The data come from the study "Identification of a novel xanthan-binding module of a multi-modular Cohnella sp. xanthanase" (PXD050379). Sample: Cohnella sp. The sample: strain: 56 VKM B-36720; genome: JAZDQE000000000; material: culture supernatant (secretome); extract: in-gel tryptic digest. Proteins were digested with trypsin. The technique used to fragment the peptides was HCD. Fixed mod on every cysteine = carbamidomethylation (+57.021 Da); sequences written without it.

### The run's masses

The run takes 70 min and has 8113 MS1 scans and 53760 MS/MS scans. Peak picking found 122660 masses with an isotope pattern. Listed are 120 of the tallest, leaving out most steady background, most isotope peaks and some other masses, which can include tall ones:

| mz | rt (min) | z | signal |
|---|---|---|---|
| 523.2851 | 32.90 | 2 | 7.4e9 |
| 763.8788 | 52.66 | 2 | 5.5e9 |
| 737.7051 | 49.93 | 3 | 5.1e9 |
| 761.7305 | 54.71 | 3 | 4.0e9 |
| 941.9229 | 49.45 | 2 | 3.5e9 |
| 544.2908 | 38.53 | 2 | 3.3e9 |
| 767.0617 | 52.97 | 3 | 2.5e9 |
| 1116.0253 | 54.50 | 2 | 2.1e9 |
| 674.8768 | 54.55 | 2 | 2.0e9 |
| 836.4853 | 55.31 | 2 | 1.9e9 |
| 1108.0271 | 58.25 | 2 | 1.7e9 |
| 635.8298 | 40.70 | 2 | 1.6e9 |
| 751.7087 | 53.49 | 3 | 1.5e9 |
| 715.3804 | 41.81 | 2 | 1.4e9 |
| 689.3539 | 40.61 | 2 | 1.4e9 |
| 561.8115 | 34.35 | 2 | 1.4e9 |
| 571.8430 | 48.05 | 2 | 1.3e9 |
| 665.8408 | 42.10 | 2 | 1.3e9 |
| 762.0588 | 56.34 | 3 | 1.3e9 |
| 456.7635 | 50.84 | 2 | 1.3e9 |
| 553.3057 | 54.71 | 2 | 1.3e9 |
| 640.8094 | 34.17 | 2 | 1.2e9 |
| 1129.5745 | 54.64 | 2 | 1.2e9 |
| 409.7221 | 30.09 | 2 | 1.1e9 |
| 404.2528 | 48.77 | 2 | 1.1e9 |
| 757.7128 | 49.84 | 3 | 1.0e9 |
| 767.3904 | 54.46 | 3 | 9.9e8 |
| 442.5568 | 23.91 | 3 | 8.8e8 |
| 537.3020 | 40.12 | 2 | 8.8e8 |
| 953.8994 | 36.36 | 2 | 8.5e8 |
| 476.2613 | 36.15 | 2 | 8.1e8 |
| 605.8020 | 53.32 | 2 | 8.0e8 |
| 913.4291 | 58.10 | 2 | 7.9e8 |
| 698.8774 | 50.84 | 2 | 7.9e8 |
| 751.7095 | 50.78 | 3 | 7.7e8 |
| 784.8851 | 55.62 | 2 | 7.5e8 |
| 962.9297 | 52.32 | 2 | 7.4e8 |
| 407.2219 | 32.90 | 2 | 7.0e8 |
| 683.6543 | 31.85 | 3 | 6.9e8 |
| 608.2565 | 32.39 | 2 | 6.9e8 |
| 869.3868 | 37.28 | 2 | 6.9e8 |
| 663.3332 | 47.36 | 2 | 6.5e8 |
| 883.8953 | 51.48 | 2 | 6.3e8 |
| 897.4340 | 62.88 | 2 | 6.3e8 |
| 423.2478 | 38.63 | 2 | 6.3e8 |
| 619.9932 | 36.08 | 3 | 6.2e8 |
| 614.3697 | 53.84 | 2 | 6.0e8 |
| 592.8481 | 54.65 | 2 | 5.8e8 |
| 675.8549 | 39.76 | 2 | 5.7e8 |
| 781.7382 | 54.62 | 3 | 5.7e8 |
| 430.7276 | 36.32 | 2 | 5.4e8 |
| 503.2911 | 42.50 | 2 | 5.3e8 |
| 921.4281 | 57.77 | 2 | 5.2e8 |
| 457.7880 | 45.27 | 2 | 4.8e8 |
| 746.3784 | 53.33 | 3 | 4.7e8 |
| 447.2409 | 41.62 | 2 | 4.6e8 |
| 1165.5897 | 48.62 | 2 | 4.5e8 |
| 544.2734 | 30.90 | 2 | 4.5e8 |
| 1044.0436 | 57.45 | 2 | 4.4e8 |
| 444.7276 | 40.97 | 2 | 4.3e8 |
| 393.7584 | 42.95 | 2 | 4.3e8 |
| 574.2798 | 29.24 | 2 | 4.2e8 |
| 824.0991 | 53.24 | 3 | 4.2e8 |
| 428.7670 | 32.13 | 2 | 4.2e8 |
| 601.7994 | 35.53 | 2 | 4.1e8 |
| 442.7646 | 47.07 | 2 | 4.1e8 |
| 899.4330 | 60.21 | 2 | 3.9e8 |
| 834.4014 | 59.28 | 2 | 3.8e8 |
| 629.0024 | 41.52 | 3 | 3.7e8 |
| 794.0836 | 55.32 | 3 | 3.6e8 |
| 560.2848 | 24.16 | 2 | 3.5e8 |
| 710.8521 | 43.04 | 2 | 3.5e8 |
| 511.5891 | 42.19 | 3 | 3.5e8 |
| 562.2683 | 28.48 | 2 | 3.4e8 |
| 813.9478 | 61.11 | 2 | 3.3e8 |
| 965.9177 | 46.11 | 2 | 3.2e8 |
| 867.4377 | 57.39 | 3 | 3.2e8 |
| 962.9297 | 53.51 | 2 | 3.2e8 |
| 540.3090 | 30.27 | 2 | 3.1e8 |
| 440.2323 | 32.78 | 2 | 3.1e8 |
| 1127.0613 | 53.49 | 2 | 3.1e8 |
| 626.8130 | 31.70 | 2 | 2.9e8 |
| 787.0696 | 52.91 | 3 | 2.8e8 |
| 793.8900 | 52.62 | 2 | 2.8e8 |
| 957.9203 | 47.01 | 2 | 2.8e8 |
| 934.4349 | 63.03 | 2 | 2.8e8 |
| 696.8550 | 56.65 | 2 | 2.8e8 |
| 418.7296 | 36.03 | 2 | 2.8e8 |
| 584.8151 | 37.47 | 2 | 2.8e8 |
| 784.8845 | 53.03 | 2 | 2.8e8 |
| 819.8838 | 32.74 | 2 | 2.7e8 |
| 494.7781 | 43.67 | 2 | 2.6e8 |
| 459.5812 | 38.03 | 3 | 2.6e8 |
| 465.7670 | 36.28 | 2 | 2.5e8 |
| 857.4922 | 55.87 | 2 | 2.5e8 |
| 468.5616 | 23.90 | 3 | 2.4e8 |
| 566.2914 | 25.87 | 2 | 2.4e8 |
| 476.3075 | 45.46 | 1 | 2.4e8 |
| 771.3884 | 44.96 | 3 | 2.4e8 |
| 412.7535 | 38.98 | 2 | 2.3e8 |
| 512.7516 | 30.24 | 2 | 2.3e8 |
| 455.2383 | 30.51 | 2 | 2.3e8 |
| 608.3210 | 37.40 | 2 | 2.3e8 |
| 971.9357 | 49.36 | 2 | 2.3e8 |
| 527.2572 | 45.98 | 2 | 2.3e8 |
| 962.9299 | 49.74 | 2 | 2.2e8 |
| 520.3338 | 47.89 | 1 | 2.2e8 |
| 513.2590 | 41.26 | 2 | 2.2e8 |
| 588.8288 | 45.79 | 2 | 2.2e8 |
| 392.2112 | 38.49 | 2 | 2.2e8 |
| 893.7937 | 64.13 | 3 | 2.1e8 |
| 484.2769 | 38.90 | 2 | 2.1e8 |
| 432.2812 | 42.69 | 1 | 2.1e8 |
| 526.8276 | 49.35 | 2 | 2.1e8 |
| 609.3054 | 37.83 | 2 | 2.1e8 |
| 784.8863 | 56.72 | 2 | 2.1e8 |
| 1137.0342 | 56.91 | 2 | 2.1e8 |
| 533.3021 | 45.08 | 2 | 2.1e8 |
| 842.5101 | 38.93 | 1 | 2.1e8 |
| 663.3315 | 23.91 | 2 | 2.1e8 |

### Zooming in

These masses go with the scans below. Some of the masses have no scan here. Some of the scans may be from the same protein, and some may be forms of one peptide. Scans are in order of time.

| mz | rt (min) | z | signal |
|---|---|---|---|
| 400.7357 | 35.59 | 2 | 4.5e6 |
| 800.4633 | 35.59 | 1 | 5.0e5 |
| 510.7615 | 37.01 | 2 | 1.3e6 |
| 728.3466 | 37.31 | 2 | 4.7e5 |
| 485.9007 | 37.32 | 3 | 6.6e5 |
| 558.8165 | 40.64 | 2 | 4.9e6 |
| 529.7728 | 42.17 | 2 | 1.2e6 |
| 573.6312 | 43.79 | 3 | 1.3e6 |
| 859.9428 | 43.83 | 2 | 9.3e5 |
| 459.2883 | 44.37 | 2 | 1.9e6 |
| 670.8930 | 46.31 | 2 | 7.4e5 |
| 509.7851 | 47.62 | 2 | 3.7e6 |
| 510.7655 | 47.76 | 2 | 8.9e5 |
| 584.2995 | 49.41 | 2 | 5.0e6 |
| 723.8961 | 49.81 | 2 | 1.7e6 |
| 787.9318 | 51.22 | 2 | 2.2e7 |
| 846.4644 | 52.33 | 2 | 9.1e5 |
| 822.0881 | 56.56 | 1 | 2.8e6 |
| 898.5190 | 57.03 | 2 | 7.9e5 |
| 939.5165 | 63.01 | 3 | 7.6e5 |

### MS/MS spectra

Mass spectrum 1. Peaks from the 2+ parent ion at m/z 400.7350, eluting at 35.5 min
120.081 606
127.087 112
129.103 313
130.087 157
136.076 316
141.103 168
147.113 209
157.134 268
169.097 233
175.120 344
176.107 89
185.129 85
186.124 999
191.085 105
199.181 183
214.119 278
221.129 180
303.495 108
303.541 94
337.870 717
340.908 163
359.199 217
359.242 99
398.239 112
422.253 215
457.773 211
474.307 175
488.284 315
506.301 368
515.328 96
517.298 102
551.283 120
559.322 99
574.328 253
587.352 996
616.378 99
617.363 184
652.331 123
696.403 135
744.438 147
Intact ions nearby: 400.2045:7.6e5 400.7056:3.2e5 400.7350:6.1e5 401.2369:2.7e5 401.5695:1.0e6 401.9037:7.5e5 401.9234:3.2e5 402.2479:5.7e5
Labelled peaks:
m/z 175.120: y1 +R
m/z 359.242: y3 +LA
m/z 488.284: y4 +E
m/z 587.352: y5 +V
m/z 214.119: b2 +NV
m/z 186.124: a2
Best match: NVVELAR
Conf.: 0.95
Close rivals: n/a
Protein: Ornithine carbamoyltransferase (DFP98_10765, A0A3D9KC32, Cohnella phaseoli)

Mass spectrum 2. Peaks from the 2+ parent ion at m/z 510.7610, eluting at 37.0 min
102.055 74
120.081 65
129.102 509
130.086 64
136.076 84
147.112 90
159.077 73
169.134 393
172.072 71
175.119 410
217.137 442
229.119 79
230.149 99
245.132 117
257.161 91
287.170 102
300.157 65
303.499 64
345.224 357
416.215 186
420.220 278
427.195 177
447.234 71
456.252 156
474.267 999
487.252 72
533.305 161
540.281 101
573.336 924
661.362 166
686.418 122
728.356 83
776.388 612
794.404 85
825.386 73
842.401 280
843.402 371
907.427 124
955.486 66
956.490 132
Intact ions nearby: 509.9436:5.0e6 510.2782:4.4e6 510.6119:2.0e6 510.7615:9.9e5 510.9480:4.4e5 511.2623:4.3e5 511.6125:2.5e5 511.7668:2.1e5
Labelled peaks:
m/z 147.112: y1 +K
m/z 420.220: y3 +SW
m/z 533.305: y4 +L
m/z 661.362: y5 +Q
m/z 776.388: y6 +D
m/z 245.132: b2 +MI
m/z 129.102: y1-H2O
m/z 130.086: y1-NH3
m/z 217.137: a2
Best match: MIDQLSWK
Conf.: 0.90
Close rivals: n/a
Protein: 2-oxoacid:acceptor oxidoreductase subunit alpha (KB449_14230, A0ABT6TH16, Cohnella hashimotonis)
Probably co-isolated: TKGEPGTGNIVEAVR, charge 3, m/z 509.94; its peaks: y1 175.119, b2 230.149, b3 287.170, y3 345.224, y4 474.267, y5 573.336, y6 686.418, b8 728.356

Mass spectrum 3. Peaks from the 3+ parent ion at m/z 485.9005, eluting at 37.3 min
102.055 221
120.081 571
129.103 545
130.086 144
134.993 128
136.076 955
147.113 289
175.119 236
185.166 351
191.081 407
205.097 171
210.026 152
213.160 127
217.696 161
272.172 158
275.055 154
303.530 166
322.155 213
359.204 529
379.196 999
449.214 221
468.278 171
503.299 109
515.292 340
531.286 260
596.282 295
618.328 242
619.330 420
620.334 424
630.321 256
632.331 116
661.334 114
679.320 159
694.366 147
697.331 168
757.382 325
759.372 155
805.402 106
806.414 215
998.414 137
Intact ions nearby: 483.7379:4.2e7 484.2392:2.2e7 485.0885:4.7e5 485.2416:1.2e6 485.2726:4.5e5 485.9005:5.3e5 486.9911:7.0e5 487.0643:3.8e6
Labelled peaks:
m/z 175.119: y1 +R
m/z 272.172: y2 +P
m/z 359.204: y3 +S
m/z 515.292: y5 +GV
m/z 630.321: y6 +D
m/z 449.214: b3 +RYE
m/z 596.282: b4 +F
m/z 697.331: b5 +T
m/z 998.414: b8 +EDG
m/z 679.320: b5-H2O
m/z 102.055: Imm-E
m/z 120.081: Imm-F
m/z 136.076: Imm-Y
Best match: RYEFTEDGVSPR
Conf.: 0.99
Close rivals: n/a
Protein: 2-oxoacid:acceptor oxidoreductase subunit alpha (KB449_14230, A0ABT6TH16, Cohnella hashimotonis)

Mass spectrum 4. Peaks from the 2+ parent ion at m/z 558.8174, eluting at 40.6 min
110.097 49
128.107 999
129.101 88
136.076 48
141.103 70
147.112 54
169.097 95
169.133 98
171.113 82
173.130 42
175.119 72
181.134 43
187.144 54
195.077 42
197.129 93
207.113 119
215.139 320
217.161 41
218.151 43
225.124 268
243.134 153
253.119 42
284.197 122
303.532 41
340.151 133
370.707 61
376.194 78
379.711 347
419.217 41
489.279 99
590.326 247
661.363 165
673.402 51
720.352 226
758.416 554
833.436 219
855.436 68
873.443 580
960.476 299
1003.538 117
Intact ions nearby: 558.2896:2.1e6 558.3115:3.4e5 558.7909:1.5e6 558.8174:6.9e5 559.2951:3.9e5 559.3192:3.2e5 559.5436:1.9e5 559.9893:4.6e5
Labelled peaks:
m/z 147.112: y1 +K
m/z 218.151: y2 +A
m/z 720.352: y7
m/z 833.436: y8 +L
m/z 1003.538: y10 +GI
m/z 171.113: b2 +IG
m/z 284.197: b3 +I
m/z 129.101: y1-H2O
Best match: IGILSQSAEAK
Conf.: 0.75
Close rivals: LGILSQSAEAK 0.15
Protein: Aminotransferase class I/II-fold pyridoxal phosphate-dependent enzyme (KB449_05360, A0ABT6TDI4, Cohnella hashimotonis)

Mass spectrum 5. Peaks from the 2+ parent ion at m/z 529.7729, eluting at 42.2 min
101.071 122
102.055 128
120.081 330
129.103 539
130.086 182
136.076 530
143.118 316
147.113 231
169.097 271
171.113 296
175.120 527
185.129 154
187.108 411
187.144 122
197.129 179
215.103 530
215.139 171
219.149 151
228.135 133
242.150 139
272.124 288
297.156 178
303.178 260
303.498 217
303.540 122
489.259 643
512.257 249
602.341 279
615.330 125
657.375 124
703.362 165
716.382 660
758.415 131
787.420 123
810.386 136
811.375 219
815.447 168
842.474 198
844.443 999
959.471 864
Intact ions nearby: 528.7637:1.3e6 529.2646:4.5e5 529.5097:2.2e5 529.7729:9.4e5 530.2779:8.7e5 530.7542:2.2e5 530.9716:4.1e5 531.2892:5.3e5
Labelled peaks:
m/z 175.120: y1 +R
m/z 303.178: y2 +Q
m/z 489.259: y3 +W
m/z 602.341: y4 +L
m/z 716.382: y5 +N
m/z 787.420: y6 +A
m/z 844.443: y7 +G
m/z 959.471: y8 +D
m/z 215.103: b2 +VD
m/z 272.124: b3 +G
m/z 187.108: a2
m/z 228.135: int. NL
m/z 101.071: Imm-Q
Best match: VDGANLWQR
Conf.: 0.99
Close rivals: n/a
Protein: Sugar ABC transporter permease (KB449_10495, A0ABT6TEX8, Cohnella hashimotonis)

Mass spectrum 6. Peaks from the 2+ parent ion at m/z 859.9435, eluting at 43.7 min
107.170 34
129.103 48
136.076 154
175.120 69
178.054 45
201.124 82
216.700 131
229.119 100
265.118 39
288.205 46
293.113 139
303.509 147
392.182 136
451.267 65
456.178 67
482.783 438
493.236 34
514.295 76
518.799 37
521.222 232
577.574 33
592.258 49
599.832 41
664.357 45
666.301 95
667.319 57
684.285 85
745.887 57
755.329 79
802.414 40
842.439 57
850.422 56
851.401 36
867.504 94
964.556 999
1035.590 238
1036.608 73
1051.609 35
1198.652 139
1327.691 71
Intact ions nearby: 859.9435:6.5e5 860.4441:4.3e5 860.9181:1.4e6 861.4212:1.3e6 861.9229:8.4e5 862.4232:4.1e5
Labelled peaks:
m/z 175.120: y1 +R
m/z 288.205: y2 +L
m/z 514.295: y4 +PE
m/z 867.504: y8
m/z 964.556: y9 +P
m/z 482.783: y9++
m/z 1035.590: y10 +A
m/z 1198.652: y11 +Y
m/z 599.832: y11++
m/z 1327.691: y12 +E
m/z 664.357: y12++
m/z 745.887: y13++ +Y
m/z 802.414: y14++ +I
m/z 229.119: b2 +DI
m/z 392.182: b3 +Y
m/z 521.222: b4 +E
m/z 684.285: b5 +Y
m/z 755.329: b6 +A
m/z 201.124: a2
m/z 265.118: int. YE-CO
m/z 293.113: int. YE
m/z 451.267: int. PPAGK
m/z 456.178: int. YEY
m/z 136.076: Imm-Y
Best match: DIYEYAPPAGKPELR
Conf.: 0.99
Close rivals: n/a
Protein: Aminotransferase class I/II-fold pyridoxal phosphate-dependent enzyme (KB449_05360, A0ABT6TDI4, Cohnella hashimotonis)

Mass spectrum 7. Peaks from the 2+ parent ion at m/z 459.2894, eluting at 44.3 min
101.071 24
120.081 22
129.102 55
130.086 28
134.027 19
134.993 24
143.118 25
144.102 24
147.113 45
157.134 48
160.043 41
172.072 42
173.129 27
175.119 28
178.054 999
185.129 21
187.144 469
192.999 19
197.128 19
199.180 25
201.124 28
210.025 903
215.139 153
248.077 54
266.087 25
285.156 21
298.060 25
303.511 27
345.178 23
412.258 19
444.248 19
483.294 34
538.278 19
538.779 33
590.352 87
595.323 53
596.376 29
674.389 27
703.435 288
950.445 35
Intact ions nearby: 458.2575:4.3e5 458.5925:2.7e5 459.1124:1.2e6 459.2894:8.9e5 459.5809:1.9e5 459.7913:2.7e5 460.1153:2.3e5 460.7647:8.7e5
Labelled peaks:
m/z 147.113: y1 +K
m/z 590.352: y6
m/z 703.435: y7 +I
m/z 215.139: b2 +TI
m/z 129.102: y1-H2O
m/z 130.086: y1-NH3
m/z 197.128: b2-H2O
m/z 187.144: a2
m/z 345.178: int. IGSS
Best match: TIIGSSLVK
Conf.: 0.70
Close rivals: n/a
Protein: Arginine biosynthesis bifunctional protein ArgJ (argJ, A0ABT6TVY2, Cohnella hashimotonis), if the peptide is right

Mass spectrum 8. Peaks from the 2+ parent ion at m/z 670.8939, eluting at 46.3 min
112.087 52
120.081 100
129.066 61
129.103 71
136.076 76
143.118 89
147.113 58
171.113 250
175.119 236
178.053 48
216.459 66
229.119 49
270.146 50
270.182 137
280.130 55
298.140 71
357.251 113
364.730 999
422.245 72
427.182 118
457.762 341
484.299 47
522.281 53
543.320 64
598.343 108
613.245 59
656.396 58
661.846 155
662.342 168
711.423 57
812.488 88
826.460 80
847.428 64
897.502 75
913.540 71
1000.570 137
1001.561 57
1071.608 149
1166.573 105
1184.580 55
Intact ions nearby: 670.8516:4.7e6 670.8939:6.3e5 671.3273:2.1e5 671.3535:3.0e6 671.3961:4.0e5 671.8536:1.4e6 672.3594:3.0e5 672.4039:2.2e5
Labelled peaks:
m/z 147.113: y1 +K
m/z 357.251: y3 +PL
m/z 543.320: y5 +GE
m/z 656.396: y6 +I
m/z 812.488: y8 +GV
m/z 913.540: y9 +T
m/z 1000.570: y10 +S
m/z 1071.608: y11 +A
m/z 171.113: b2 +VA
m/z 270.182: b3 +V
m/z 129.103: y1-H2O
m/z 143.118: a2
Best match: VAVASTGVIGEPLK
Conf.: 0.99
Close rivals: n/a
Protein: Arginine biosynthesis bifunctional protein ArgJ (argJ, A0ABT6TVY2, Cohnella hashimotonis)

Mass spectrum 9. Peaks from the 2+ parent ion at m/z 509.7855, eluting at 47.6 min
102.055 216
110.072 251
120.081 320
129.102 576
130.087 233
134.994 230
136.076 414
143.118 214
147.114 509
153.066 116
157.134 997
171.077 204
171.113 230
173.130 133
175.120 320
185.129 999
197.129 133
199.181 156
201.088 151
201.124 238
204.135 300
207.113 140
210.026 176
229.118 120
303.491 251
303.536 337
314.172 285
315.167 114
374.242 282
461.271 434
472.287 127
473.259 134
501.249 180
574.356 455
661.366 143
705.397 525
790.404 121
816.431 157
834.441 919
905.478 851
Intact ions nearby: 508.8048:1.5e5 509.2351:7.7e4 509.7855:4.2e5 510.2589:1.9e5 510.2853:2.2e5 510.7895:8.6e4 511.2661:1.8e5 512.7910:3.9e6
Labelled peaks:
m/z 147.114: y1 +K
m/z 204.135: y2 +G
m/z 374.242: y4 +GL
m/z 461.271: y5 +S
m/z 574.356: y6 +L
m/z 705.397: y7 +M
m/z 834.441: y8 +E
m/z 905.478: y9 +A
m/z 185.129: b2 +IA
m/z 314.172: b3 +E
m/z 129.102: y1-H2O
m/z 130.087: y1-NH3
m/z 816.431: y8-H2O
m/z 157.134: a2
m/z 143.118: int. GL-CO
m/z 171.113: int. GL
m/z 173.130: int. LS-CO
m/z 201.088: int. AE
m/z 201.124: int. LS
m/z 315.167: int. SGLG
m/z 102.055: Imm-E
Best match: IAEMLSGLGK
Conf.: 0.99
Close rivals: n/a
Protein: Aminotransferase class I/II-fold pyridoxal phosphate-dependent enzyme (KB449_05360, A0ABT6TDI4, Cohnella hashimotonis)

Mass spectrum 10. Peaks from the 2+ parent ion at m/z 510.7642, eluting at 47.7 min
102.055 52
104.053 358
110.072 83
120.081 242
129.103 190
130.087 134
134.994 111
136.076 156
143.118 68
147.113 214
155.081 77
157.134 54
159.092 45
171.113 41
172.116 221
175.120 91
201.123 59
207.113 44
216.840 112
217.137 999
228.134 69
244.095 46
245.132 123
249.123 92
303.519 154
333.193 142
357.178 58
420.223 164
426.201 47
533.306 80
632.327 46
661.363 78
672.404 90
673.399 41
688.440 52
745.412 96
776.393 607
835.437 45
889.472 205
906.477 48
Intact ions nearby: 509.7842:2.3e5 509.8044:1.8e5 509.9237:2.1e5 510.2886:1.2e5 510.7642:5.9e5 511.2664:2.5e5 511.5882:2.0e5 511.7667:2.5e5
The same precursor as scan 2, but 11 min later. Recurring here: scan 2's b2, y1, y3, y4, y5 and y6.
Labelled peaks:
m/z 147.113: y1 +K
m/z 333.193: y2 +W
m/z 420.223: y3 +S
m/z 533.306: y4 +L
m/z 661.363: y5 +Q
m/z 776.393: y6 +D
m/z 889.472: y7 +I
m/z 245.132: b2 +MI
m/z 129.103: y1-H2O
m/z 130.087: y1-NH3
m/z 217.137: a2
m/z 201.123: int. LS
m/z 244.095: int. DQ
m/z 357.178: int. IDQ
m/z 104.053: Imm-M
m/z 159.092: Imm-W
Best match: MIDQLSWK
Conf.: 0.99
Close rivals: n/a
Protein: 2-oxoacid:acceptor oxidoreductase subunit alpha (KB449_14230, A0ABT6TH16, Cohnella hashimotonis)

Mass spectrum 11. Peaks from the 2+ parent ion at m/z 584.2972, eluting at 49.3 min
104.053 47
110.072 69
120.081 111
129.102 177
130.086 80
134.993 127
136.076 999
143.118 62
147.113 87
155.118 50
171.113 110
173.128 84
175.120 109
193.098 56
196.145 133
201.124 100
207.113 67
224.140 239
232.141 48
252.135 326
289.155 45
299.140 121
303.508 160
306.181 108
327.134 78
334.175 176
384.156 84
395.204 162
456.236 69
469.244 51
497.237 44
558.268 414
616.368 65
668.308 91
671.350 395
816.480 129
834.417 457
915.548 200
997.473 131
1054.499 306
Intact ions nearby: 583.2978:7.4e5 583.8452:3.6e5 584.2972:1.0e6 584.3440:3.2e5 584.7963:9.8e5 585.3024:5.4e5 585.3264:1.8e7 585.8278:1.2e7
Labelled peaks:
m/z 175.120: y1 +R
m/z 395.204: y3 +GY
m/z 558.268: y4 +Y
m/z 671.350: y5 +L
m/z 834.417: y6 +Y
m/z 997.473: y7 +Y
m/z 1054.499: y8 +G
m/z 171.113: b2 +LG
m/z 334.175: b3 +Y
m/z 497.237: b4 +Y
m/z 143.118: a2
m/z 306.181: a3
m/z 469.244: a4
m/z 299.140: int. YY-CO
m/z 327.134: int. YY
m/z 384.156: int. GYY
m/z 136.076: Imm-Y
Best match: LGYYLYGYR
Conf.: 0.99
Close rivals: n/a
Protein: 2-oxoacid:acceptor oxidoreductase subunit alpha (KB449_14230, A0ABT6TH16, Cohnella hashimotonis)

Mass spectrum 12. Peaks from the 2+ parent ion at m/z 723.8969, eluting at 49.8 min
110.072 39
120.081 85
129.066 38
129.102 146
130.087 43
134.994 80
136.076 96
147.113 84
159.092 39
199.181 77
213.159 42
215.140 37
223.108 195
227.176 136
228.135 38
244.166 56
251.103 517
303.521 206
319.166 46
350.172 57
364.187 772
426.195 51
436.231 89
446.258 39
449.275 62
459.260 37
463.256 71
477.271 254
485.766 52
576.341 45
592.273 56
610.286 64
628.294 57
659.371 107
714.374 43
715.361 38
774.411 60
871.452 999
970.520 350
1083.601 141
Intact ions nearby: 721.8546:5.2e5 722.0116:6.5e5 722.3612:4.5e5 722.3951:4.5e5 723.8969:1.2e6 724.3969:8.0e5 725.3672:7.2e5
Labelled peaks:
m/z 147.113: y1 +K
m/z 244.166: y2 +P
m/z 446.258: y4 +TT
m/z 659.371: y7 +GGV
m/z 871.452: y9 +PD
m/z 436.231: y9++
m/z 970.520: y10 +V
m/z 485.766: y10++
m/z 1083.601: y11 +I
m/z 251.103: b2 +SY
m/z 364.187: b3 +L
m/z 477.271: b4 +I
m/z 576.341: b5 +V
m/z 129.102: y1-H2O
m/z 130.087: y1-NH3
m/z 459.260: b4-H2O
m/z 223.108: a2
m/z 449.275: a4
m/z 199.181: int. LI-CO
m/z 213.159: int. IV
m/z 227.176: int. LI
m/z 136.076: Imm-Y
Best match: SYLIVPDGGVTTPK
Conf.: 0.99
Close rivals: n/a
Protein: Arginine biosynthesis bifunctional protein ArgJ (argJ, A0ABT6TVY2, Cohnella hashimotonis)

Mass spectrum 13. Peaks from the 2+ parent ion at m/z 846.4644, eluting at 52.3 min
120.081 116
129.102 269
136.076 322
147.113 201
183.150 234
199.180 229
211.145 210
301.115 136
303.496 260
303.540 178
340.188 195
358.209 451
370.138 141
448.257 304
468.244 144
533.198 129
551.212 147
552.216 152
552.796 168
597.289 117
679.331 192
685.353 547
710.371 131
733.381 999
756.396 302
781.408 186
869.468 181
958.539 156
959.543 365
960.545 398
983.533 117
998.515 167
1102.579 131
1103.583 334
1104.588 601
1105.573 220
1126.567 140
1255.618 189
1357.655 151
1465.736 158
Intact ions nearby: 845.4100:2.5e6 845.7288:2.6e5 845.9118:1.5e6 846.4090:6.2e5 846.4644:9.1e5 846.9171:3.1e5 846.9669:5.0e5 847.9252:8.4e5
Labelled peaks:
m/z 147.113: y1 +K
m/z 358.209: y3 +PN
m/z 685.353: y6 +PTE
m/z 756.396: y7 +A
m/z 869.468: y8 +L
m/z 998.515: y9 +E
m/z 1126.567: y10 +Q
m/z 1255.618: y11 +E
m/z 733.381: y13++ +PL
m/z 129.102: y1-H2O
m/z 781.408: y14-NH3++
m/z 199.180: a2
m/z 340.188: int. PLE
m/z 468.244: int. PLEQ
m/z 597.289: int. PLEQE
m/z 710.371: int. PLEQEL
Best match: LIPLEQELAPTEPNK
Conf.: 0.99
Close rivals: n/a
Protein: 2-oxoacid:acceptor oxidoreductase subunit alpha (KB449_14230, A0ABT6TH16, Cohnella hashimotonis)

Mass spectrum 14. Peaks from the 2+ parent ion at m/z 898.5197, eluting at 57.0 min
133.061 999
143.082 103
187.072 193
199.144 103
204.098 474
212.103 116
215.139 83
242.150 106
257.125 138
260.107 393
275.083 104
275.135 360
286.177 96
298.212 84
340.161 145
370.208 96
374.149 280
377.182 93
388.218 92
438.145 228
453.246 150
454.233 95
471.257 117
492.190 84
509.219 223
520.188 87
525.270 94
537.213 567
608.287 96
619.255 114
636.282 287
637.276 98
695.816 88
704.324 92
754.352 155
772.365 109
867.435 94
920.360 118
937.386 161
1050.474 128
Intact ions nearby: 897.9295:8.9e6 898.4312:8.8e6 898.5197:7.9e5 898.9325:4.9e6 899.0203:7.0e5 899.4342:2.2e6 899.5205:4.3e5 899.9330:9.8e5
Labelled peaks:
m/z 199.144: b2 +VV
m/z 298.212: b3 +V
Best match: VVVLENNATGQLANLIK
Conf.: 0.60
Close rivals: n/a
Protein: 2-oxoacid:acceptor oxidoreductase subunit alpha (KB449_14230, A0ABT6TH16, Cohnella hashimotonis), if the peptide is right

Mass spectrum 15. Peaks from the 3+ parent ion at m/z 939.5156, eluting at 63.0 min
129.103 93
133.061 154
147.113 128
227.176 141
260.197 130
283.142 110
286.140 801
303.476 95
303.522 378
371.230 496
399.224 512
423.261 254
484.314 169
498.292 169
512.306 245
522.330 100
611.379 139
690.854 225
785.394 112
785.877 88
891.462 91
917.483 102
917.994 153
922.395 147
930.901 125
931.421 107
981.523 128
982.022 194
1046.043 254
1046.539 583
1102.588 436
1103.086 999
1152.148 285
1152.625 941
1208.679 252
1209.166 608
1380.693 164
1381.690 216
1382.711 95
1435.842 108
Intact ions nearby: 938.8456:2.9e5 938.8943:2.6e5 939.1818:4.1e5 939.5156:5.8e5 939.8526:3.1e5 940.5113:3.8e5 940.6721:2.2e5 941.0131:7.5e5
Labelled peaks:
m/z 147.113: y1 +K
m/z 260.197: y2 +L
m/z 423.261: y3 +Y
m/z 286.140: b3 +LGD
m/z 399.224: b4 +I
m/z 498.292: b5 +V
m/z 129.103: y1-H2O
m/z 371.230: a4
Best match: LGDIVVLEQSRPVPFDEEIALAYLK as its M+2 isotope
Conf.: 0.70
Close rivals: LGDIVLVEQSRPVPFDEEIALAYLK as its M+2 isotope 0.10; LGDIVVLEQ[Deamidated]SRPVPFDEEIALAYLK as its M+1 isotope 0.10
Protein: a variant or close relative of Arginine biosynthesis bifunctional protein ArgJ (argJ, A0ABT6TVY2, Cohnella hashimotonis), if the peptide is right

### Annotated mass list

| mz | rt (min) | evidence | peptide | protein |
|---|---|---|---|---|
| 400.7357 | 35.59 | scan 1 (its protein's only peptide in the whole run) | NVVELAR | Ornithine carbamoyltransferase (A0A3D9KC32) (rests on one peptide) |
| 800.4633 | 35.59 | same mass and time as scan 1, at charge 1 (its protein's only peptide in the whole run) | NVVELAR | Ornithine carbamoyltransferase (A0A3D9KC32) (rests on one peptide) |
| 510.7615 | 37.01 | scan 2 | MIDQLSWK | 2-oxoacid:acceptor oxidoreductase subunit alpha (A0ABT6TH16) |
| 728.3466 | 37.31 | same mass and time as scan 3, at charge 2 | RYEFTEDGVSPR | 2-oxoacid:acceptor oxidoreductase subunit alpha (A0ABT6TH16) |
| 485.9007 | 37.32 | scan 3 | RYEFTEDGVSPR | 2-oxoacid:acceptor oxidoreductase subunit alpha (A0ABT6TH16) |
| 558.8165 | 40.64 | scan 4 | IGILSQSAEAK (I or L uncertain) | Aminotransferase class I/II-fold pyridoxal phosphate-dependent enzyme (A0ABT6TDI4) |
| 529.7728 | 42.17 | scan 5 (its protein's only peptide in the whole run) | VDGANLWQR | Sugar ABC transporter permease (A0ABT6TEX8) (rests on one peptide) |
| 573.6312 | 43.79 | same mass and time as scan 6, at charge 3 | DIYEYAPPAGKPELR | Aminotransferase class I/II-fold pyridoxal phosphate-dependent enzyme (A0ABT6TDI4) |
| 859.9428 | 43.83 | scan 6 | DIYEYAPPAGKPELR | Aminotransferase class I/II-fold pyridoxal phosphate-dependent enzyme (A0ABT6TDI4) |
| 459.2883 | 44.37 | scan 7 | TIIGSSLVK (uncertain) | argJ, if the peptide is right |
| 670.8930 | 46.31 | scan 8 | VAVASTGVIGEPLK | argJ |
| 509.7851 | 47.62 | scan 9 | IAEMLSGLGK | Aminotransferase class I/II-fold pyridoxal phosphate-dependent enzyme (A0ABT6TDI4) |
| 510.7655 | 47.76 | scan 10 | MIDQLSWK | 2-oxoacid:acceptor oxidoreductase subunit alpha (A0ABT6TH16) |
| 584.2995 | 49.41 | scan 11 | LGYYLYGYR | 2-oxoacid:acceptor oxidoreductase subunit alpha (A0ABT6TH16) |
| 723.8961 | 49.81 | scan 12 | SYLIVPDGGVTTPK | argJ |
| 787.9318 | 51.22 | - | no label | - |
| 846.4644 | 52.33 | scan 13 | LIPLEQELAPTEPNK | 2-oxoacid:acceptor oxidoreductase subunit alpha (A0ABT6TH16) |
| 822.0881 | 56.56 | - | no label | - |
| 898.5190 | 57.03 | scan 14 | VVVLENNATGQLANLIK (uncertain) | 2-oxoacid:acceptor oxidoreductase subunit alpha (A0ABT6TH16), if the peptide is right |
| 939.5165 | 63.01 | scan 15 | LGDIVVLEQSRPVPFDEEIALAYLK as its M+2 isotope (uncertain) | a variant or close relative of argJ, if the peptide is right |

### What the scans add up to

- Scans 2, 3, 10, 11 and 13: 4 peptides of 2-oxoacid:acceptor oxidoreductase subunit alpha (KB449_14230, A0ABT6TH16, Cohnella hashimotonis). These scans cover residues 1-8, 31-39, 389-403 and 407-418 of its 581 residues. Scan 14 may belong here too.
- Scans 4, 6 and 9: 3 peptides of Aminotransferase class I/II-fold pyridoxal phosphate-dependent enzyme (KB449_05360, A0ABT6TDI4, Cohnella hashimotonis). These scans cover residues 19-28, 35-45 and 81-95 of its 437 residues.
- Scans 8 and 12: 2 peptides of Arginine biosynthesis bifunctional protein ArgJ (argJ, A0ABT6TVY2, Cohnella hashimotonis). These scans cover residues 4-17 and 114-127 of its 408 residues. Scans 7 and 15 may belong here too.